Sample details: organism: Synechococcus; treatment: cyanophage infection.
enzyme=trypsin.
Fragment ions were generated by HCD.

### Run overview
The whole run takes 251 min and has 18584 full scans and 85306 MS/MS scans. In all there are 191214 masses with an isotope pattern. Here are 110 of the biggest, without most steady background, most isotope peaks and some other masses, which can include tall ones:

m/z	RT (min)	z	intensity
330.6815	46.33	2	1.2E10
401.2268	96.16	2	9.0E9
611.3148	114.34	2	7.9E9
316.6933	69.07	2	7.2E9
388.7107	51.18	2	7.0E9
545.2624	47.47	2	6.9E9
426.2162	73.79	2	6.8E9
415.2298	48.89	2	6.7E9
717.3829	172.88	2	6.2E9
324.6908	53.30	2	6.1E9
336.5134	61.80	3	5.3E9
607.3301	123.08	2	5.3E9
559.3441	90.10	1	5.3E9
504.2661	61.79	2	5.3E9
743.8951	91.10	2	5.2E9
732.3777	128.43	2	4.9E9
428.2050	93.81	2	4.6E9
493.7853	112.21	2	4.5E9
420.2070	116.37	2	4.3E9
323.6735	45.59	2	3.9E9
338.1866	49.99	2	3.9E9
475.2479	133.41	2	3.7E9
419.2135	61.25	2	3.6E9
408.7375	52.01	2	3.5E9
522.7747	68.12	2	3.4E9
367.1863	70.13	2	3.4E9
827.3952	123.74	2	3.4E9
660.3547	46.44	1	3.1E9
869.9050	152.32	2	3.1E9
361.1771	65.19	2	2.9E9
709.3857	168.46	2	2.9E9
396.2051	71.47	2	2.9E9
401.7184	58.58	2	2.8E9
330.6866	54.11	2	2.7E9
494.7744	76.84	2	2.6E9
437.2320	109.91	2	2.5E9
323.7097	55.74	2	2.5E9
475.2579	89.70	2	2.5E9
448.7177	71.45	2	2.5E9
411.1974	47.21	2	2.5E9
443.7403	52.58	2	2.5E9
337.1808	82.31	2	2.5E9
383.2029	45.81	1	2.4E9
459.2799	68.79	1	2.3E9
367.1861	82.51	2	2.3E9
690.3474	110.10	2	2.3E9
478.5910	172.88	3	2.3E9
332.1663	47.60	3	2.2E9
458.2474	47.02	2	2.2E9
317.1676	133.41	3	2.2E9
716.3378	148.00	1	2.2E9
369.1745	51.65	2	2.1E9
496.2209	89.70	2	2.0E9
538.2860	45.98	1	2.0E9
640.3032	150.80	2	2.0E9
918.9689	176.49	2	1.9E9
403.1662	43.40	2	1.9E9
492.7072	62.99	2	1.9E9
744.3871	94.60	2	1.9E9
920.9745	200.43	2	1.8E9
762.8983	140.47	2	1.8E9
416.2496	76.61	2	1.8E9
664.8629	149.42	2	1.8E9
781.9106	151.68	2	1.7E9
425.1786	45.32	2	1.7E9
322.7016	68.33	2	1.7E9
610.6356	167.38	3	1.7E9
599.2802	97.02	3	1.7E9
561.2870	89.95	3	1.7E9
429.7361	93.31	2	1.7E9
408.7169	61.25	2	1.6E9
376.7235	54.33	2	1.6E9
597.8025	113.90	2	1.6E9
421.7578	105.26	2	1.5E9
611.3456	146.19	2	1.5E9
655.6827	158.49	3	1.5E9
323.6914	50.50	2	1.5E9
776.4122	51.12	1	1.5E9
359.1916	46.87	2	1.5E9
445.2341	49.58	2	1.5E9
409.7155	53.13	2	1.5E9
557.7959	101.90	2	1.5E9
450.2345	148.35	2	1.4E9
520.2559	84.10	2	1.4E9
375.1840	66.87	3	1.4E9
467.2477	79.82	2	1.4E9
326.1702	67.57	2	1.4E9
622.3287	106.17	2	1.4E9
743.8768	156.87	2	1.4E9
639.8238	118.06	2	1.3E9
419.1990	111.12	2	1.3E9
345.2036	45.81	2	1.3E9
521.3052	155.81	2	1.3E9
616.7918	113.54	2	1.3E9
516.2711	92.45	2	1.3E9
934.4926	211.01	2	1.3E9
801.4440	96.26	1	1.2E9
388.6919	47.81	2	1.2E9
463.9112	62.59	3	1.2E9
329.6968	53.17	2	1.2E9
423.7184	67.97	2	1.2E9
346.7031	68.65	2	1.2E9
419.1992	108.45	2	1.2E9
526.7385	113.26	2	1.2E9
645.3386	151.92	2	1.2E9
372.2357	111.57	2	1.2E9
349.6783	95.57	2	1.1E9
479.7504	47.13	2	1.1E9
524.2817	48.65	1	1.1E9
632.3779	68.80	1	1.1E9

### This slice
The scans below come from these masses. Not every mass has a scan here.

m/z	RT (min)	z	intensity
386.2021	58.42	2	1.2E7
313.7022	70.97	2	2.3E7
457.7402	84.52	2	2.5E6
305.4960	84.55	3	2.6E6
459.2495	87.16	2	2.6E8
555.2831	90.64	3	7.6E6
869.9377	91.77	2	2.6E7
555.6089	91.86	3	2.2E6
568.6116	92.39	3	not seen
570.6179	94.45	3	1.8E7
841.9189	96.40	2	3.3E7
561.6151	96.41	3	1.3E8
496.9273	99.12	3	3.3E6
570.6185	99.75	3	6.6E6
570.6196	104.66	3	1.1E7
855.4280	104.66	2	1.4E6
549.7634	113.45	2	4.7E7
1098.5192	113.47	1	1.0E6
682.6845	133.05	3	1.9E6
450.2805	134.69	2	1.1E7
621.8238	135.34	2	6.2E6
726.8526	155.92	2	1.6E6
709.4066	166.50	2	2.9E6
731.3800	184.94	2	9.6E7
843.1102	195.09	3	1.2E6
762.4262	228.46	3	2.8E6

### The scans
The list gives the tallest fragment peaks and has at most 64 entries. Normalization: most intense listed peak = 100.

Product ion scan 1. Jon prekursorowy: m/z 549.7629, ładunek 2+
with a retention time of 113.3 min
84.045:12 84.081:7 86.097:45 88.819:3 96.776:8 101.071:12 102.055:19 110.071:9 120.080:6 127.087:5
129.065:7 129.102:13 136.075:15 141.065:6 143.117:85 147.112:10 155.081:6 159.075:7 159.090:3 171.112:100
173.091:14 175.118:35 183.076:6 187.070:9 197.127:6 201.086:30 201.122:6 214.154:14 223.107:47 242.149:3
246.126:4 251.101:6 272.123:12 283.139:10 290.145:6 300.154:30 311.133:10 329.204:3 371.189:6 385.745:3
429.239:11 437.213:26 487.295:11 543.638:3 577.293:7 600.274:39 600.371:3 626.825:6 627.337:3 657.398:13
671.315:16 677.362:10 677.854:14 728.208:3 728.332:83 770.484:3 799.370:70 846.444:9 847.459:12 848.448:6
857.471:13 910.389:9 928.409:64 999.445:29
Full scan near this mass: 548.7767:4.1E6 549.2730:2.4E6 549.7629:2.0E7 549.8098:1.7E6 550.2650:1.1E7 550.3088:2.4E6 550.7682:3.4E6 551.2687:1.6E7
Candidate: VAEAGAYFDR, 99%
Interpreted peaks: 175.12 y1 +R; 290.15 y2 +D; 437.21 y3 +F; 600.27 y4 +Y; 671.32 y5 +A; 728.33 y6 +G; 799.37 y7 +A; 928.41 y8 +E; 999.45 y9 +A; 171.11 b2 +VA; 300.15 b3 +E; 371.19 b4 +A; 143.12 a2; 101.07 internal-AG-CO; 129.07 internal-AG; 173.09 internal-AE-CO; 183.08 internal-AE-H2O; 201.09 internal-AE; 272.12 internal-AEA; 84.05 immonium E-H2O; 102.06 immonium E; 120.08 immonium F; 136.08 immonium Y

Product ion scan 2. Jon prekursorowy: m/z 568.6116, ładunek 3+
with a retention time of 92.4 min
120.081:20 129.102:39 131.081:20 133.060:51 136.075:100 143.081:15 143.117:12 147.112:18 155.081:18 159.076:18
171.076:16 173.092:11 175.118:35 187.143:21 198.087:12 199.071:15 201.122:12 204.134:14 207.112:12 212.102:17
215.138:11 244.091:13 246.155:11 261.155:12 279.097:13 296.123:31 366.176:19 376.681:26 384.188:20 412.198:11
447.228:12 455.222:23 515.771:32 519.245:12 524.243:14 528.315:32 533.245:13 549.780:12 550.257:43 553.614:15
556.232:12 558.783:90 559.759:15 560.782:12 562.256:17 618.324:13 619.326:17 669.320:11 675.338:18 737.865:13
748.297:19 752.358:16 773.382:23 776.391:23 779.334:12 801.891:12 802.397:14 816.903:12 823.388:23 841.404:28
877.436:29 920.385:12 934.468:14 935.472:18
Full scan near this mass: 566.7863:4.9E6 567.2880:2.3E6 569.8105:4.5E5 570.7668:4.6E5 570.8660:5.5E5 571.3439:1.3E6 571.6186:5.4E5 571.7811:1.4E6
Candidate: unknown

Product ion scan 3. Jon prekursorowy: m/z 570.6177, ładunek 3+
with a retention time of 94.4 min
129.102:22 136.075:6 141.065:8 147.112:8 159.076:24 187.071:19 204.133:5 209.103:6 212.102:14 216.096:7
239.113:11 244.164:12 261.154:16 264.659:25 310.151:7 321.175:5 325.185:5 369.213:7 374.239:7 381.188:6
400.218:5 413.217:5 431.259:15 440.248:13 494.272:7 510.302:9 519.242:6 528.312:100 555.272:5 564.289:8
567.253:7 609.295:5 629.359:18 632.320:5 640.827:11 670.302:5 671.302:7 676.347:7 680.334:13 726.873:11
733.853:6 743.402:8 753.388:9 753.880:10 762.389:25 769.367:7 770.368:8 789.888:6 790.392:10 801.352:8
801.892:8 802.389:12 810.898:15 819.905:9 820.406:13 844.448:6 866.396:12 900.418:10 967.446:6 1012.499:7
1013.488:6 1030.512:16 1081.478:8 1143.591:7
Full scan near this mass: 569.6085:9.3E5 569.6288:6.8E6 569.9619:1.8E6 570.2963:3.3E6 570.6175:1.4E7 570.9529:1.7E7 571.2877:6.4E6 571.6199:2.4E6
Candidate: AS[Formyl]ATAHIGETNTPGLGGK, 75%; else ASAT[Formyl]AHIGETNTPGLGGK, 10%
The site of the modification is ambiguous.
Interpreted peaks (best match): 147.11 y1 +K; 204.13 y2 +G; 261.15 y3 +G; 374.24 y4 +L; 431.26 y5 +G; 528.31 y6 +P; 264.66 y6++; 629.36 y7 +T; 743.40 y8 +N; 844.45 y9 +T; 1030.51 y11 +GE; 1143.59 y12 +I; 640.83 y13++ +H; 676.35 y14++ +A; 726.87 y15++ +T; 762.39 y16++ +A; 819.91 y17++ +S[Formyl]; 187.07 b2 +AS[Formyl]; 567.25 b6; 680.33 b7 +I; 866.40 b9 +GE; 967.45 b10 +T; 1081.48 b11 +N; 129.10 y1-H2O; 1012.50 y11-H2O; 1013.49 y11-NH3; 632.32 y13-NH3++; 753.39 y16-H2O++; 753.88 y16-NH3++; 810.90 y17-H2O++; 159.08 a2; 209.10 internal-AH; 216.10 internal-TN; 310.15 internal-TAH; 325.19 internal-PGLG; 369.21 internal-TPGL; 381.19 internal-ATAH; 820.41 y17++ 13C

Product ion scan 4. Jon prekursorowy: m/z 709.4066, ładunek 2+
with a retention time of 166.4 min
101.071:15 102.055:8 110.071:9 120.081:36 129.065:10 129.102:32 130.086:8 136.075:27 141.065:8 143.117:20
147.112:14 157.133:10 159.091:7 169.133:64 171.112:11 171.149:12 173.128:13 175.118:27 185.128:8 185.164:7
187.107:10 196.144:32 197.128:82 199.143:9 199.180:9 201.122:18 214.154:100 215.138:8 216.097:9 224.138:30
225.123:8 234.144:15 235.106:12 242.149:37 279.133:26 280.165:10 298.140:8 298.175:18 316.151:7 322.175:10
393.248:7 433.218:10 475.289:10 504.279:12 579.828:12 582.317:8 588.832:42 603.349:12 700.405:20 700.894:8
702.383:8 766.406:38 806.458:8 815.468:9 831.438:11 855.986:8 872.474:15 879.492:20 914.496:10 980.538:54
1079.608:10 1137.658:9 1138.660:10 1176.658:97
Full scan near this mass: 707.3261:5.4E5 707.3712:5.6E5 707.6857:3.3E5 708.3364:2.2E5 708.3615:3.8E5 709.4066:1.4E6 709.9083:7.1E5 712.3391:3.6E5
Candidate: QLPVTLYQIQSK, 99%
Interpreted peaks: 147.11 y1 +K; 234.14 y2 +S; 475.29 y4 +IQ; 603.35 y5 +Q; 766.41 y6 +Y; 879.49 y7 +L; 980.54 y8 +T; 1079.61 y9 +V; 1176.66 y10 +P; 588.83 y10++; 242.15 b2 +QL; 815.47 b7; 129.10 y1-H2O; 130.09 y1-NH3; 579.83 y10-H2O++; 224.14 b2-H2O; 225.12 b2-NH3; 322.18 b3-NH3; 101.07 a1; 214.15 a2; 700.41 parent-H2O++; 700.89 parent-NH3++; 169.13 internal-PV-CO; 173.13 internal-VT-CO; 197.13 internal-PV; 201.12 internal-VT; 215.14 internal-TL; 216.10 internal-QS; 280.17 internal-PVT-H2O; 298.18 internal-PVT; 702.38 internal-PVTLYQ; 136.08 immonium Y

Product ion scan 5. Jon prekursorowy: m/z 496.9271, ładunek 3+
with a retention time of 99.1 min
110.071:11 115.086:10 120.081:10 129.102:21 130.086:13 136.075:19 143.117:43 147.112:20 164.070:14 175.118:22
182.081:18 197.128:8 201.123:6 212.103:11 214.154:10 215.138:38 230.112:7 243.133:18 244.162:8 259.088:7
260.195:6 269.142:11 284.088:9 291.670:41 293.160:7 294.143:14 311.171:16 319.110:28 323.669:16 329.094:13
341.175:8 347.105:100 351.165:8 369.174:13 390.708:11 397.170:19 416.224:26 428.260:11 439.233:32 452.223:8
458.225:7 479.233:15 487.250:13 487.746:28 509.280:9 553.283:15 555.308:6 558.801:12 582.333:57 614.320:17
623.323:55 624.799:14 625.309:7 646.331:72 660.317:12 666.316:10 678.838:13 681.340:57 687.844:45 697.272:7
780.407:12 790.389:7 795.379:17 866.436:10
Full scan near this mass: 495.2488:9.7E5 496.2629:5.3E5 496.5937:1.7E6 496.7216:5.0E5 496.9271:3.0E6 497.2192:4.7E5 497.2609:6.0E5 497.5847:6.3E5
Candidate: LEENAIDRGETLK with an M+1 precursor, 85%
Interpreted peaks: 147.11 y1 +K; 260.20 y2 +L; 558.80 y10++; 623.32 y11++ +E; 687.84 y12++ +E; 243.13 b2 +LE; 129.10 y1-H2O; 130.09 y1-NH3; 614.32 y11-H2O++; 678.84 y12-H2O++; 215.14 a2

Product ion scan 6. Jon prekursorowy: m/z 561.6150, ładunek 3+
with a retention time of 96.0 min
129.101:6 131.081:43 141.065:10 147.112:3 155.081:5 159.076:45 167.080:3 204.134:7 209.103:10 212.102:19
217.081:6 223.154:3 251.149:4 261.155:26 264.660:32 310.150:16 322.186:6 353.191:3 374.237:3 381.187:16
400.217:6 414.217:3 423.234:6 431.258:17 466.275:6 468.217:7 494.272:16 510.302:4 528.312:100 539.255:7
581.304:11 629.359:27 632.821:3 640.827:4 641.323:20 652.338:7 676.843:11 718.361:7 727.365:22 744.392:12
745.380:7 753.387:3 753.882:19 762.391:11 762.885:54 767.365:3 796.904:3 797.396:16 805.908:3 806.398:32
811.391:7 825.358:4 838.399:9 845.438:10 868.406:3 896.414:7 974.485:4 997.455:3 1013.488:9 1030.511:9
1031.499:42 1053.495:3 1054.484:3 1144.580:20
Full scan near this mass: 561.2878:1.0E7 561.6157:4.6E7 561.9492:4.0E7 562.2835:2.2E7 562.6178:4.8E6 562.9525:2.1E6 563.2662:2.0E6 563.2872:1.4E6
Candidate: ASATAHIGETN[Deamidated]TPGLGGK, 99%
Interpreted peaks: 147.11 y1 +K; 204.13 y2 +G; 261.16 y3 +G; 131.08 y3++; 374.24 y4 +L; 431.26 y5 +G; 528.31 y6 +P; 264.66 y6++; 629.36 y7 +T; 744.39 y8 +N[Deamidated]; 845.44 y9 +T; 974.49 y10 +E; 1031.50 y11 +G; 1144.58 y12 +I; 641.32 y13++ +H; 676.84 y14++ +A; 727.37 y15++ +T; 762.89 y16++ +A; 806.40 y17++ +S; 159.08 b2 +AS; 539.26 b6; 652.34 b7 +I; 838.40 b9 +GE; 1054.48 b11 +TN[Deamidated]; 129.10 y1-H2O; 414.22 y9-H2O++; 1013.49 y11-H2O; 718.36 y15-H2O++; 753.88 y16-H2O++; 797.40 y17-H2O++; 141.07 b2-H2O; 212.10 b3-H2O; 155.08 internal-PG; 209.10 internal-AH; 217.08 internal-TN[Deamidated]; 223.15 internal-HI-CO; 251.15 internal-HI; 310.15 internal-TAH; 322.19 internal-AHI; 381.19 internal-ATAH; 423.23 internal-TAHI

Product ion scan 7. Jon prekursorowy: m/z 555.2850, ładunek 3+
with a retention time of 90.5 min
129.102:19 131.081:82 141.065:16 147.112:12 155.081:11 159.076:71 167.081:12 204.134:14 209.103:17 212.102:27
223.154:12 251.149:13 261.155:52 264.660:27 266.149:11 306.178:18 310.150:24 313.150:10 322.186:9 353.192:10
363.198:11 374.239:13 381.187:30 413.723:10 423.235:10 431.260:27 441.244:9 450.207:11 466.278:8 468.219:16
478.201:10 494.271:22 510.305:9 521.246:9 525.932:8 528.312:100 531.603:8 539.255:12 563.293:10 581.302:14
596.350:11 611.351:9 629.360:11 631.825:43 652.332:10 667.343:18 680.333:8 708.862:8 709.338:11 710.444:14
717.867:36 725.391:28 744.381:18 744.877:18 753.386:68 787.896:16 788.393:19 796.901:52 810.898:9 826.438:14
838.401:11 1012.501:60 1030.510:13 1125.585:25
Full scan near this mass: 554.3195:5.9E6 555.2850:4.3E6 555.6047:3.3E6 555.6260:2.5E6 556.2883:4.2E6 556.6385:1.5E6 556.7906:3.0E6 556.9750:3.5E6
Against scan 6, the neutral mass is about 18.99 Da lighter. Shared peaks include scan 6's y1, y2, y3, y3++, y4, y5, y6 and y6++. Moved by the same mass, divided by the ion's charge: scan 6's y8 to 725.39, y9 to 826.44, y11 to 1012.50, y12 to 1125.59, y13++ to 631.83.
Candidate: ASATAHIGETNT[Dehydrated]PGLGGK, 75%; else ASATAHIGET[Dehydrated]NTPGLGGK, 10%
The site of the modification is ambiguous.
Interpreted peaks (best match): 147.11 y1 +K; 204.13 y2 +G; 261.16 y3 +G; 131.08 y3++; 374.24 y4 +L; 431.26 y5 +G; 528.31 y6 +P; 264.66 y6++; 611.35 y7 +T[Dehydrated]; 306.18 y7++; 725.39 y8 +N; 363.20 y8++; 826.44 y9 +T; 413.72 y9++; 1012.50 y11 +GE; 1125.59 y12 +I; 563.29 y12++; 631.83 y13++ +H; 667.34 y14++ +A; 717.87 y15++ +T; 753.39 y16++ +A; 796.90 y17++ +S; 531.60 y17+++; 159.08 b2 +AS; 539.26 b6; 838.40 b9 +IGE; 129.10 y1-H2O; 708.86 y15-H2O++; 744.38 y16-H2O++; 744.88 y16-NH3++; 787.90 y17-H2O++; 788.39 y17-NH3++; 141.07 b2-H2O; 212.10 b3-H2O; 313.15 b4-H2O; 521.25 b6-H2O; 155.08 internal-PG; 209.10 internal-AH; 223.15 internal-HI-CO; 251.15 internal-HI; 310.15 internal-TAH; 322.19 internal-AHI; 381.19 internal-ATAH; 423.24 internal-TAHI

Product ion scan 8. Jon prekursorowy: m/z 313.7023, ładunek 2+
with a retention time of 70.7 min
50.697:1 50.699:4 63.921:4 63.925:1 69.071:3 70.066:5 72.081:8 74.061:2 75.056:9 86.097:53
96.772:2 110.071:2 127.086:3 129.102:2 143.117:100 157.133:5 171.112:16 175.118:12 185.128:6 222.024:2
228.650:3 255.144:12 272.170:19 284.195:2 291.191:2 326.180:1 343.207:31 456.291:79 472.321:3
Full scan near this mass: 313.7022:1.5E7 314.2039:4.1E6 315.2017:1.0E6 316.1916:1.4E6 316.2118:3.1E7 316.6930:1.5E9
Candidate: no confident match

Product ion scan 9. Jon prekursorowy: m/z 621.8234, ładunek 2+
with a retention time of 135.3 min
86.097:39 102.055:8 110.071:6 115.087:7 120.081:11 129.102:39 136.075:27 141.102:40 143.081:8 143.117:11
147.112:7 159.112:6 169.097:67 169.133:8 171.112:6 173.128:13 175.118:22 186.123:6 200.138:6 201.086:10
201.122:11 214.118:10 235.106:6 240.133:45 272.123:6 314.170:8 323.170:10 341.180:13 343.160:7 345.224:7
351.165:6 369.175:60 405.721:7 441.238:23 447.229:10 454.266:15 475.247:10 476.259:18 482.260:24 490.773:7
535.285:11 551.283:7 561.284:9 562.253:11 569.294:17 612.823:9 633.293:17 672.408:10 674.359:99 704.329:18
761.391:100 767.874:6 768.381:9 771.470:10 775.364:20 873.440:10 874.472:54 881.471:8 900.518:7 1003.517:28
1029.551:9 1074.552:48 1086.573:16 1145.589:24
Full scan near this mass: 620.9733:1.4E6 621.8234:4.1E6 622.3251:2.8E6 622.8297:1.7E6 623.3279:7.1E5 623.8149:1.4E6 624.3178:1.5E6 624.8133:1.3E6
Candidate: PAAELSPTPFGR, 99%
Interpreted peaks: 175.12 y1 +R; 476.26 y4 +PFG; 674.36 y6 +PT; 761.39 y7 +S; 874.47 y8 +L; 1003.52 y9 +E; 1074.55 y10 +A; 1145.59 y11 +A; 169.10 b2 +PA; 240.13 b3 +A; 369.18 b4 +E; 482.26 b5 +L; 569.29 b6 +S; 351.17 b4-H2O; 551.28 b6-H2O; 141.10 a2; 341.18 a4; 454.27 a5; 612.82 parent-H2O++; 115.09 internal-AA-CO; 143.08 internal-AA; 173.13 internal-LS-CO; 201.09 internal-AE; 201.12 internal-LS; 272.12 internal-AAE; 314.17 internal-AEL; 86.10 immonium L/I; 102.06 immonium E; 120.08 immonium F

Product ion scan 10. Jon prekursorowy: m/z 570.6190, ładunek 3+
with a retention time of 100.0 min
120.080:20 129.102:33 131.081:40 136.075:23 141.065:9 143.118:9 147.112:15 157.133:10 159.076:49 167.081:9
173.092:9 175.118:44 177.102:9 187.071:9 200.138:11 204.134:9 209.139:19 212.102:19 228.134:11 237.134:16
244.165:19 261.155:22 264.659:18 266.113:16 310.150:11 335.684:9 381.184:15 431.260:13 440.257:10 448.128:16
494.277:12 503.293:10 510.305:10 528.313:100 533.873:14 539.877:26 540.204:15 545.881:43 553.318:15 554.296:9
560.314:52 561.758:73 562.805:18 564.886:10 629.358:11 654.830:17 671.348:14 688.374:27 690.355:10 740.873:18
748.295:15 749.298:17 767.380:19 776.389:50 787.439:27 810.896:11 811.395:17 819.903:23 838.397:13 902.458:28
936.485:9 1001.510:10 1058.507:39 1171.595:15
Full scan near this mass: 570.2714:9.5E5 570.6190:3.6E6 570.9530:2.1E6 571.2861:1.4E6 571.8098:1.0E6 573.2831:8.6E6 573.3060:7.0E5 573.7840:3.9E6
Relative to scan 6, the neutral mass is about 27.01 Da heavier. The peaks in common include scan 6's y1, y2, y3, y3++, y5, y6, y6++ and y7. Moved by the same mass, divided by the ion's charge: scan 6's y11 to 1058.51, y12 to 1171.60, y13++ to 654.83, y14++ to 690.36, y15++ to 740.87.
Candidate: ASATAHIGET[Formyl]NTPGLGGK, 80%
Interpreted peaks: 147.11 y1 +K; 204.13 y2 +G; 261.16 y3 +G; 131.08 y3++; 431.26 y5 +GL; 528.31 y6 +P; 264.66 y6++; 629.36 y7 +T; 1058.51 y11; 1171.60 y12 +I; 654.83 y13++ +H; 690.36 y14++ +A; 740.87 y15++ +T; 776.39 y16++ +A; 819.90 y17++ +S; 159.08 b2 +AS; 838.40 b9; 129.10 y1-H2O; 767.38 y16-H2O++; 810.90 y17-H2O++; 811.40 y17-NH3++; 141.07 b2-H2O; 212.10 b3-H2O; 173.09 internal-AT; 187.07 internal-GE; 228.13 internal-GLG; 310.15 internal-TAH

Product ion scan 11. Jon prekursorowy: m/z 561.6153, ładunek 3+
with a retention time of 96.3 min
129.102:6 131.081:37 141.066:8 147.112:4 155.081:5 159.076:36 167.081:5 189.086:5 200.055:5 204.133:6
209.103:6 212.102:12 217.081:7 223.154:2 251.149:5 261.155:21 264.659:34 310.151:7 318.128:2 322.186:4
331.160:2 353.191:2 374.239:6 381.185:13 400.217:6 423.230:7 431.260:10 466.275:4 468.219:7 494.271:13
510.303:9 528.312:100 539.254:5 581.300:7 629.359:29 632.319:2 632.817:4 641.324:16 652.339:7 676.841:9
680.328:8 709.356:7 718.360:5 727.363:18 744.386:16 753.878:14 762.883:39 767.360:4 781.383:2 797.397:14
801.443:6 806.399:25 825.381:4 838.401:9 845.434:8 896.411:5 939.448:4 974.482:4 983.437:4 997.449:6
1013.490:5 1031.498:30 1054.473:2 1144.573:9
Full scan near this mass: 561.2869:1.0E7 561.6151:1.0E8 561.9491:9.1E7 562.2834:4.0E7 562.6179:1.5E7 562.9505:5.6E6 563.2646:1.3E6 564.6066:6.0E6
The same precursor as scan 6 and at about the same time. Shared peaks include scan 6's y10, y11, y12, y13++, y14++, y15++, y16++ and y17++.
Candidate: ASATAHIGETN[Deamidated]TPGLGGK, 99%
Interpreted peaks: 147.11 y1 +K; 204.13 y2 +G; 261.16 y3 +G; 131.08 y3++; 374.24 y4 +L; 431.26 y5 +G; 528.31 y6 +P; 264.66 y6++; 629.36 y7 +T; 744.39 y8 +N[Deamidated]; 845.43 y9 +T; 974.48 y10 +E; 1031.50 y11 +G; 1144.57 y12 +I; 641.32 y13++ +H; 676.84 y14++ +A; 727.36 y15++ +T; 762.88 y16++ +A; 806.40 y17++ +S; 159.08 b2 +AS; 331.16 b4 +AT; 539.25 b6 +AH; 652.34 b7 +I; 709.36 b8 +G; 838.40 b9 +E; 939.45 b10 +T; 1054.47 b11 +N[Deamidated]; 129.10 y1-H2O; 1013.49 y11-H2O; 632.32 y13-H2O++; 718.36 y15-H2O++; 753.88 y16-H2O++; 797.40 y17-H2O++; 141.07 b2-H2O; 212.10 b3-H2O; 155.08 internal-PG; 189.09 internal-TN[Deamidated]-CO; 209.10 internal-AH; 217.08 internal-TN[Deamidated]; 223.15 internal-HI-CO; 251.15 internal-HI; 310.15 internal-TAH; 318.13 internal-TN[Deamidated]T; 322.19 internal-AHI; 381.19 internal-ATAH; 423.23 internal-TAHI

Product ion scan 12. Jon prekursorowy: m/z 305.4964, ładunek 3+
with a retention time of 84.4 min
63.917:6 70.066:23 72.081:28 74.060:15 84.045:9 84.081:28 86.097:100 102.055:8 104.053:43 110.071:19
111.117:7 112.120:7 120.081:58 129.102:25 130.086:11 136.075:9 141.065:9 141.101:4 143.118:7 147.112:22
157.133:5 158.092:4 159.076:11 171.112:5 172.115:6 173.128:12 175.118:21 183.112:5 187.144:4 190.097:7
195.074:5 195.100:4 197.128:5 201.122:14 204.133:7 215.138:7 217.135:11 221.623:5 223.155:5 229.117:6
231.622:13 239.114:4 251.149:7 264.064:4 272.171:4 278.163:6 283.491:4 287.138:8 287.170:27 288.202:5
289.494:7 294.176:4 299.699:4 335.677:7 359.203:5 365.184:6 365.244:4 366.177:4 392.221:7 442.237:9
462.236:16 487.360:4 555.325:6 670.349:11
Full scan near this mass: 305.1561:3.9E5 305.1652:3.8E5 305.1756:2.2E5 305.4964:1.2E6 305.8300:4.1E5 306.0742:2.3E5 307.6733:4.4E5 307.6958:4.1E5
Candidate: MLDLHTGK, 99%
Interpreted peaks: 147.11 y1 +K; 74.06 y1++; 204.13 y2 +G; 442.24 y4 +HT; 221.62 y4++; 555.33 y5 +L; 278.16 y5++; 670.35 y6 +D; 335.68 y6++; 392.22 y7++ +L; 129.10 y1-H2O; 130.09 y1-NH3; 287.17 y3-H2O; 217.14 a2; 141.07 internal-TG-H2O; 159.08 internal-TG; 201.12 internal-LD-CO; 223.16 internal-LH-CO; 229.12 internal-LD; 239.11 internal-HT; 251.15 internal-LH; 366.18 internal-DLH; 84.08 immonium K-NH3; 86.10 immonium L/I; 104.05 immonium M; 110.07 immonium H

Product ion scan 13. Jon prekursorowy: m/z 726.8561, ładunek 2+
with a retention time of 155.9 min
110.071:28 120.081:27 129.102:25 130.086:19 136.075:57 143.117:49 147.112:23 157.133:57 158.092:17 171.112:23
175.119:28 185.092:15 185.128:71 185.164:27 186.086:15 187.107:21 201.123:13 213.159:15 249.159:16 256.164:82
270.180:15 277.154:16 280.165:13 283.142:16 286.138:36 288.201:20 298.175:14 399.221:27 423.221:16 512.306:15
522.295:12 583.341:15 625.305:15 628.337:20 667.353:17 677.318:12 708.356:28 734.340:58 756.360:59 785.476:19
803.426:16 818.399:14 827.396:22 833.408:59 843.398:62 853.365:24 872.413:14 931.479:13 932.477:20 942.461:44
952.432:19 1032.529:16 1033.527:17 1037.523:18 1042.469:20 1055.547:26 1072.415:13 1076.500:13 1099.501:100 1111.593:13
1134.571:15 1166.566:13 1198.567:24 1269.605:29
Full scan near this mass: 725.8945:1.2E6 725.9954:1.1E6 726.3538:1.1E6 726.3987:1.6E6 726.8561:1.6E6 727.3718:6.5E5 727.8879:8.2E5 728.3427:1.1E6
Candidate: NATESFTIEGDLR, 90%
Interpreted peaks: 175.12 y1 +R; 288.20 y2 +L; 803.43 y7; 1037.52 y9 +SF; 1166.57 y10 +E; 186.09 b2 +NA; 932.48 y8-H2O; 625.31 y11-H2O++; 158.09 a2; 120.08 immonium F

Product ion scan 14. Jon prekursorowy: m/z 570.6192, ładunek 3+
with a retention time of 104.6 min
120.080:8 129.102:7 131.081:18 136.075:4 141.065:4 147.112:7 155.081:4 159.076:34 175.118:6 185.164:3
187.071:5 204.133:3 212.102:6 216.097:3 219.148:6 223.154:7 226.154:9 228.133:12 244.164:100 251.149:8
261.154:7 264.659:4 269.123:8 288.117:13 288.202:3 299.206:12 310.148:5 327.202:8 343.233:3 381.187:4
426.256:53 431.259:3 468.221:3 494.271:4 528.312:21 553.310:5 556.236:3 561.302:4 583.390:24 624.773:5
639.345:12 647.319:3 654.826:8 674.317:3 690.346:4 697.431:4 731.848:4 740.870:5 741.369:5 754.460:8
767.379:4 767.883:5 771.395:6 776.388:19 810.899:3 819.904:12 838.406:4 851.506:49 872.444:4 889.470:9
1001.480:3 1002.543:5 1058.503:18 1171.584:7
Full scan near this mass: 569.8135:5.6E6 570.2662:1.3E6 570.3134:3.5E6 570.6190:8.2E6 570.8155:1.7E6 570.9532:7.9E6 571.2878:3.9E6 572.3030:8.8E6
Relative to scan 11, the neutral mass is about 27.01 Da heavier. The peaks in common include scan 11's b9, y1, y2, y3, y3++, y5, y6 and y6++. Shifted by that mass: scan 11's y8 to 771.40, y9 to 872.44, y10 to 1001.48, y11 to 1058.50, y12 to 1171.58.
Candidate: ASATAHIGETNT[Formyl]PGLGGK, 90%
Interpreted peaks: 147.11 y1 +K; 204.13 y2 +G; 261.15 y3 +G; 131.08 y3++; 431.26 y5 +GL; 528.31 y6 +P; 264.66 y6++; 771.40 y8 +NT[Formyl]; 872.44 y9 +T; 1001.48 y10 +E; 1058.50 y11 +G; 1171.58 y12 +I; 654.83 y13++ +H; 690.35 y14++ +A; 740.87 y15++ +T; 776.39 y16++ +A; 819.90 y17++ +S; 159.08 b2 +AS; 838.41 b9; 129.10 y1-H2O; 639.35 y7-H2O; 767.38 y16-H2O++; 810.90 y17-H2O++; 141.07 b2-H2O; 212.10 b3-H2O; 228.13 internal-GLG; 288.12 internal-GET; 310.15 internal-TAH; 381.19 internal-ATAH; 741.37 y15++ 13C; 767.88 y16-H2O++ 13C

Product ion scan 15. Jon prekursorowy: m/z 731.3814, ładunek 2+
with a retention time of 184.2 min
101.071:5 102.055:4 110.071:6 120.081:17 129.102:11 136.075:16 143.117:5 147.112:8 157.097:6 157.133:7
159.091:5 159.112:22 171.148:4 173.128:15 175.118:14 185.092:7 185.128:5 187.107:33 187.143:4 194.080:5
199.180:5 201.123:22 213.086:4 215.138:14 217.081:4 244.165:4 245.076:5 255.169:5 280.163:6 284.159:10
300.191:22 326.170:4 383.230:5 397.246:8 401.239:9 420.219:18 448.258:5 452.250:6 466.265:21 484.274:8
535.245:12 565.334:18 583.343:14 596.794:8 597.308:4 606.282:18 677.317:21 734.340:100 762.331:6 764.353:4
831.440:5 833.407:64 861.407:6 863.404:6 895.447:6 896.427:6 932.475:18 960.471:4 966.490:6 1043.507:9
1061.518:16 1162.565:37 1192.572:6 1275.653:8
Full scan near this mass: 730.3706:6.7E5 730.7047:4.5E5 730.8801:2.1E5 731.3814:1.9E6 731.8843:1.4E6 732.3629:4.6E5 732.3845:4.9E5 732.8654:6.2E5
Candidate: no peptide assigned

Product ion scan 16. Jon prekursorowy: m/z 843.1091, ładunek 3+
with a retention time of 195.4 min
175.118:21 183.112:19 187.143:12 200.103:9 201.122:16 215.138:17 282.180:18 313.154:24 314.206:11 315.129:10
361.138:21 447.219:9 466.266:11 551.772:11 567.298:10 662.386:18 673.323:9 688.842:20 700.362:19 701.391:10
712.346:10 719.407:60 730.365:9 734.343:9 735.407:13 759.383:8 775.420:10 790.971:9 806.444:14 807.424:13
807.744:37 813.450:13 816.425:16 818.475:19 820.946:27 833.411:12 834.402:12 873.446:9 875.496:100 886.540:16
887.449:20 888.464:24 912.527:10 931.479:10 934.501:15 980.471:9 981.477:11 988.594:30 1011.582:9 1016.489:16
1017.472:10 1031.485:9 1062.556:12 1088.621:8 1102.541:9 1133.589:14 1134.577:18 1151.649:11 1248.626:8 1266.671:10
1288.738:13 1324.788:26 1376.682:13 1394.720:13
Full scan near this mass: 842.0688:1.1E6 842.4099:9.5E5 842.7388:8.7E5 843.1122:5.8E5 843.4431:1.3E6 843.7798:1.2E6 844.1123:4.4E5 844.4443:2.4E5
Candidate: LEHLLEAQQAGADYLGVGPVFATK, 99%
Interpreted peaks: 466.27 y4; 662.39 y6 +PV; 719.41 y7 +G; 818.48 y8 +V; 875.50 y9 +G; 988.59 y10 +L; 1151.65 y11 +Y; 1266.67 y12 +D; 1394.72 y14 +GA; 735.41 b6; 806.44 b7 +A; 934.50 b8 +Q; 1062.56 b9 +Q; 1133.59 b10 +A; 567.30 b10++; 1376.68 b13 +GAD; 688.84 b13++; 701.39 y7-H2O; 888.46 y18-NH3++; 1134.58 y22-NH3++; 215.14 a2; 200.10 internal-AQ; 315.13 internal-AGAD

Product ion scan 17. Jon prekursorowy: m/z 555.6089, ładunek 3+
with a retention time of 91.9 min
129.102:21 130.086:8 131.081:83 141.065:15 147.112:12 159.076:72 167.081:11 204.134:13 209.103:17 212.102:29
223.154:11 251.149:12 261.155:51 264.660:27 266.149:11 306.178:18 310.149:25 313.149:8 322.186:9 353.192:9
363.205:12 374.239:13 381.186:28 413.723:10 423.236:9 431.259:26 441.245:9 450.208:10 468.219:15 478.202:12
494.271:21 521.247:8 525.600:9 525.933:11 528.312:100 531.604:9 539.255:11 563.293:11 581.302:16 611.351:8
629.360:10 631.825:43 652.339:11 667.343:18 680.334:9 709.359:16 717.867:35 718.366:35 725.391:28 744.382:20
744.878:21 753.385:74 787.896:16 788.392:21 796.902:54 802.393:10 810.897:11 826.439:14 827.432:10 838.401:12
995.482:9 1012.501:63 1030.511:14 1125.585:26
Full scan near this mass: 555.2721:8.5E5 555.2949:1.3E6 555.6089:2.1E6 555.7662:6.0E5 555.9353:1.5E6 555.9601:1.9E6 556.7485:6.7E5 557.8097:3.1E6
Relative to scan 6, this peptide measures about 18.02 Da lighter. Shared peaks include scan 6's y2, y3, y3++, y4, y5, y6, y6++ and y7. Shifted by that mass, divided by the ion's charge: that scan's y15++ to 718.37.
Candidate: ASATAHIGETN[Ammonia-loss]TPGLGGK, 65%
Interpreted peaks: 147.11 y1 +K; 204.13 y2 +G; 261.16 y3 +G; 131.08 y3++; 374.24 y4 +L; 431.26 y5 +G; 528.31 y6 +P; 264.66 y6++; 629.36 y7 +T; 718.37 y15++; 159.08 b2 +AS; 539.26 b6; 652.34 b7 +I; 709.36 b8 +G; 838.40 b9 +E; 129.10 y1-H2O; 130.09 y1-NH3; 611.35 y7-H2O; 306.18 y7-H2O++; 995.48 y11-H2O; 744.88 y16-H2O++; 788.39 y17-H2O++; 141.07 b2-H2O; 212.10 b3-H2O; 313.15 b4-H2O; 521.25 b6-H2O; 209.10 internal-AH; 223.15 internal-HI-CO; 251.15 internal-HI; 310.15 internal-TAH; 322.19 internal-AHI; 381.19 internal-ATAH; 423.24 internal-TAHI

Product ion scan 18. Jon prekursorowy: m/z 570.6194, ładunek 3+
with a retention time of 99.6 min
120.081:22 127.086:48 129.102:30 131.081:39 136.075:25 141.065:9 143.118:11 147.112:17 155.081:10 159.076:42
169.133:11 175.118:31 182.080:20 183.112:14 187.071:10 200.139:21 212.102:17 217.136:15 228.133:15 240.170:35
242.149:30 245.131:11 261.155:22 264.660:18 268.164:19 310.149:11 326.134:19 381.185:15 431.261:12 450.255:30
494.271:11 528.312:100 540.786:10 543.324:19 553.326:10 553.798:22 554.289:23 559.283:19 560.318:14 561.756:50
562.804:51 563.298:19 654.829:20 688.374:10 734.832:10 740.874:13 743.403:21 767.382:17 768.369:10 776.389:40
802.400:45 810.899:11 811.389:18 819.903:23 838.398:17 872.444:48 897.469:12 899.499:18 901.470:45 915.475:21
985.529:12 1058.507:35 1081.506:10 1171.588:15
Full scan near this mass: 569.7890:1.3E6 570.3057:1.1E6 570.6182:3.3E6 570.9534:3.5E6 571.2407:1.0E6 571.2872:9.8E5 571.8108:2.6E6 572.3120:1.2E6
Same precursor as scan 14, but 5 min earlier. A modification may sit on another residue here, which would move the fragments between the two sites. Shared peaks include that scan's y6++, y9, y11, y12, y13++, y15++, y16++ and y17++.
Candidate: ASATAHIGET[Formyl]NTPGLGGK, 90%
Interpreted peaks: 147.11 y1 +K; 261.16 y3 +GG; 131.08 y3++; 431.26 y5 +GL; 528.31 y6 +P; 264.66 y6++; 743.40 y8 +NT; 872.44 y9 +T[Formyl]; 1058.51 y11 +GE; 1171.59 y12 +I; 654.83 y13++ +H; 740.87 y15++ +TA; 776.39 y16++ +A; 819.90 y17++ +S; 159.08 b2 +AS; 838.40 b9; 129.10 y1-H2O; 767.38 y16-H2O++; 810.90 y17-H2O++; 811.39 y17-NH3++; 141.07 b2-H2O; 212.10 b3-H2O; 228.13 internal-GLG; 268.16 internal-PGL; 310.15 internal-TAH; 381.19 internal-ATAH

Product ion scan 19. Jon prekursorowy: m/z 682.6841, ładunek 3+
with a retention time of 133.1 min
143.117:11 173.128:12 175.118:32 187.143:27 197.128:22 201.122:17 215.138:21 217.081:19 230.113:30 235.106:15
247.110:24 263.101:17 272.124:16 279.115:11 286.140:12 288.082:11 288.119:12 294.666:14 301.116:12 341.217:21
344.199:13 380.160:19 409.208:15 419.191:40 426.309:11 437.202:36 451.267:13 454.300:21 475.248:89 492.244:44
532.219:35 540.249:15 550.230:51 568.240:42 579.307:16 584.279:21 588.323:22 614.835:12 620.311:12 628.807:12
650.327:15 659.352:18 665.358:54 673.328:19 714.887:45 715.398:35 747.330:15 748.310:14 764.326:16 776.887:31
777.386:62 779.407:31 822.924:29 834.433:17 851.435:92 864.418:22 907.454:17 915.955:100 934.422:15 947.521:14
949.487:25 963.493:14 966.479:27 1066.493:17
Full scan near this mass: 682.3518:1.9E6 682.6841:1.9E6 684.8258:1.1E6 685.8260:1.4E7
Candidate: LTEGSEVTANSMRPLAAAAR with an M+1 precursor, 99%
Interpreted peaks: 175.12 y1 +R; 579.31 y11++; 614.84 y12++ +A; 665.36 y13++ +T; 714.89 y14++ +V; 779.41 y15++ +E; 822.92 y16++ +S; 851.44 y17++ +G; 915.96 y18++ +E; 966.48 y19++ +T; 215.14 b2 +LT; 197.13 b2-H2O; 187.14 a2; 288.12 internal-TEG

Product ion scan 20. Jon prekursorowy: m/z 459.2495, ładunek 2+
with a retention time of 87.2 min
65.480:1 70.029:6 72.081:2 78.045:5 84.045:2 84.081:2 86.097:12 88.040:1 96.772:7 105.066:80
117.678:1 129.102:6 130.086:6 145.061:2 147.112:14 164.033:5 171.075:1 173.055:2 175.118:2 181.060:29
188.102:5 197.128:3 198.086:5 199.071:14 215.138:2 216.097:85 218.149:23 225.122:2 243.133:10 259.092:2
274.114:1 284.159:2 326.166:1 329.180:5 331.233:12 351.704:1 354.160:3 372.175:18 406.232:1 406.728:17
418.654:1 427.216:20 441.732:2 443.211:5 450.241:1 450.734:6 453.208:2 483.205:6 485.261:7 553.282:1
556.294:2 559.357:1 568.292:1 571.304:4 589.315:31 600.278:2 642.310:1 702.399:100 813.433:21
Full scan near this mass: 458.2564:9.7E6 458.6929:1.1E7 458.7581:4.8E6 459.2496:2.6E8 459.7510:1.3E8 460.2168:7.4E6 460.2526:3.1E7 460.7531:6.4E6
Candidate: SQLEEIAK, 80%
Interpreted peaks: 147.11 y1 +K; 218.15 y2 +A; 331.23 y3 +I; 589.32 y5 +EE; 702.40 y6 +L; 351.70 y6++; 216.10 b2 +SQ; 329.18 b3 +L; 129.10 y1-H2O; 130.09 y1-NH3; 571.30 y5-H2O; 813.43 y7-NH3; 406.73 y7-H2O++; 198.09 b2-H2O; 199.07 b2-NH3; 188.10 a2; 450.24 parent-H2O++; 450.73 parent-NH3++; 215.14 internal-LE-CO; 225.12 internal-LE-H2O; 243.13 internal-LE; 259.09 internal-EE; 372.18 internal-LEE; 443.21 internal-EEIA; 485.26 internal-LEEI; 84.05 immonium E-H2O; 84.08 immonium K-NH3; 86.10 immonium L/I

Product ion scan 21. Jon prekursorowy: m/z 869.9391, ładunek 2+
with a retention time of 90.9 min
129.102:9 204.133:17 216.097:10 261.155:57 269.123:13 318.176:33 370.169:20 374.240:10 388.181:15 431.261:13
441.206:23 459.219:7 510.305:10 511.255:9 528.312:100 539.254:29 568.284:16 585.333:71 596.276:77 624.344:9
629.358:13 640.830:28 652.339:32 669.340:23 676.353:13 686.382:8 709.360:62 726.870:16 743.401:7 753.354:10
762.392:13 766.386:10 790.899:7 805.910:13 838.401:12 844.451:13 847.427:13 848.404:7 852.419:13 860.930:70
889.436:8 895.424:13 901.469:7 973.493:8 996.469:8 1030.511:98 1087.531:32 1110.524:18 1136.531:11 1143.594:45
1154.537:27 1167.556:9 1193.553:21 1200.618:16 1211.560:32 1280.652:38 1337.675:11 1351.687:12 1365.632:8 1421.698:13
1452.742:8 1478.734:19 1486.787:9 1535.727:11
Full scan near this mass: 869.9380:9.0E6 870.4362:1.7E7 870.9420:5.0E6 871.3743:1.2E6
Compared with scan 18, this peptide measures about 29.03 Da heavier. Recurring here: that scan's y3, y5, y6 and y8.
Candidate: [Carbamidomethyl]-ASATAHIGETNTPGLGGK, 75%
Interpreted peaks: 204.13 y2 +GK; 261.16 y3 +G; 374.24 y4 +L; 431.26 y5 +G; 528.31 y6 +P; 629.36 y7 +T; 743.40 y8 +N; 844.45 y9 +T; 973.49 y10 +E; 1030.51 y11 +G; 1143.59 y12 +I; 1280.65 y13 +H; 640.83 y13++; 1351.69 y14 +A; 676.35 y14++; 1452.74 y15 +T; 726.87 y15++; 762.39 y16++ +A; 805.91 y17++ +S; 216.10 b2 +[Carbamidomethyl]-AS; 388.18 b4 +AT; 459.22 b5 +A; 596.28 b6 +H; 709.36 b7 +I; 766.39 b8 +G; 895.42 b9 +E; 996.47 b10 +T; 1110.52 b11 +N; 1211.56 b12 +T; 1365.63 b14 +PG; 1478.73 b15 +L; 1535.73 b16 +G; 129.10 y1-H2O; 269.12 b3-H2O; 370.17 b4-H2O; 441.21 b5-H2O; 1193.55 b12-H2O; 568.28 a6; 860.93 parent-H2O++

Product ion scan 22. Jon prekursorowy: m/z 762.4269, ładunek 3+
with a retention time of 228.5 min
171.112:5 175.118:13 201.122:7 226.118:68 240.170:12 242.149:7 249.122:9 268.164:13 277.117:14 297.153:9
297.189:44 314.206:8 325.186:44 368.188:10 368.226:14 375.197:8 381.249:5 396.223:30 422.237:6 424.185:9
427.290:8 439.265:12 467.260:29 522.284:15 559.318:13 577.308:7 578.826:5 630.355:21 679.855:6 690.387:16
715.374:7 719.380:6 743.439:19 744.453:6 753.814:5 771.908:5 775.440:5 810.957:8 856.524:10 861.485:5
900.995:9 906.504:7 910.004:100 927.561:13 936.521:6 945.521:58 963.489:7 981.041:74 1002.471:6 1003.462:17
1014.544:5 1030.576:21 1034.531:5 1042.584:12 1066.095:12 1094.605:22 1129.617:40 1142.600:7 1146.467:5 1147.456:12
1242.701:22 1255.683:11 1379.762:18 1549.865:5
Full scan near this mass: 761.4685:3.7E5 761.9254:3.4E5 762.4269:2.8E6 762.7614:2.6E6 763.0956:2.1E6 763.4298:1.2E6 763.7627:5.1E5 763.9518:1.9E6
Candidate: PGAVAAPTAGLHLSDALLAAIAER, 99%
Interpreted peaks: 175.12 y1 +R; 375.20 y3 +AE; 559.32 y5 +AI; 630.36 y6 +A; 743.44 y7 +L; 856.52 y8 +L; 927.56 y9 +A; 1042.58 y10 +D; 1129.62 y11 +S; 1242.70 y12 +L; 1379.76 y13 +H; 690.39 y13++; 1549.87 y15 +GL; 775.44 y15++; 810.96 y16++ +A; 861.49 y17++ +T; 910.00 y18++ +P; 945.52 y19++ +A; 981.04 y20++ +A; 1030.58 y21++ +V; 1066.10 y22++ +A; 1094.61 y23++ +G; 226.12 b3 +PGA; 325.19 b4 +V; 396.22 b5 +A; 467.26 b6 +A; 906.50 b11; 522.28 b12++ +H; 578.83 b13++ +L; 679.86 b15++ +SD; 715.37 b16++ +A; 771.91 b17++ +L; 901.00 y18-H2O++; 936.52 y19-H2O++; 297.19 a4; 368.23 a5; 439.27 a6; 171.11 internal-AV; 201.12 internal-LS; 242.15 internal-AVA; 577.31 internal-PTAGLH

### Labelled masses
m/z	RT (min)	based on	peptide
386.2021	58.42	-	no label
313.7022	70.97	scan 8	no label
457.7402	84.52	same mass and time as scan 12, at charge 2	MLDLHTGK
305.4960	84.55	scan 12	MLDLHTGK
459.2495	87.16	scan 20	SQLEEIAK (uncertain)
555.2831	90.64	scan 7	ASATAHIGETNT[Dehydrated]PGLGGK (site uncertain)
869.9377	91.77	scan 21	[Carbamidomethyl]-ASATAHIGETNTPGLGGK (uncertain)
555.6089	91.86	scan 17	ASATAHIGETN[Ammonia-loss]TPGLGGK (uncertain)
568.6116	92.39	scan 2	no label
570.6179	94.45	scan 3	AS[Formyl]ATAHIGETNTPGLGGK (site uncertain)
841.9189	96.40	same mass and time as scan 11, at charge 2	ASATAHIGETN[Deamidated]TPGLGGK
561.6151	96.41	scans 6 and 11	ASATAHIGETN[Deamidated]TPGLGGK
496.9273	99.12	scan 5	LEENAIDRGETLK with an M+1 precursor
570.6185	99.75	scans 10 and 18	ASATAHIGET[Formyl]NTPGLGGK
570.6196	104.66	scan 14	ASATAHIGETNT[Formyl]PGLGGK
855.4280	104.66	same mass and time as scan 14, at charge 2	ASATAHIGETNT[Formyl]PGLGGK
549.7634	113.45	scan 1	VAEAGAYFDR
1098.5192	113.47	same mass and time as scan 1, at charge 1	VAEAGAYFDR
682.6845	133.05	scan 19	LTEGSEVTANSMRPLAAAAR with an M+1 precursor
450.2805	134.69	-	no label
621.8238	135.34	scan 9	PAAELSPTPFGR
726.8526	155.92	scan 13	NATESFTIEGDLR
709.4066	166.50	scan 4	QLPVTLYQIQSK
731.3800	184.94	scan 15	no label
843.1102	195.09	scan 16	LEHLLEAQQAGADYLGVGPVFATK
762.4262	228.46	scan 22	PGAVAAPTAGLHLSDALLAAIAER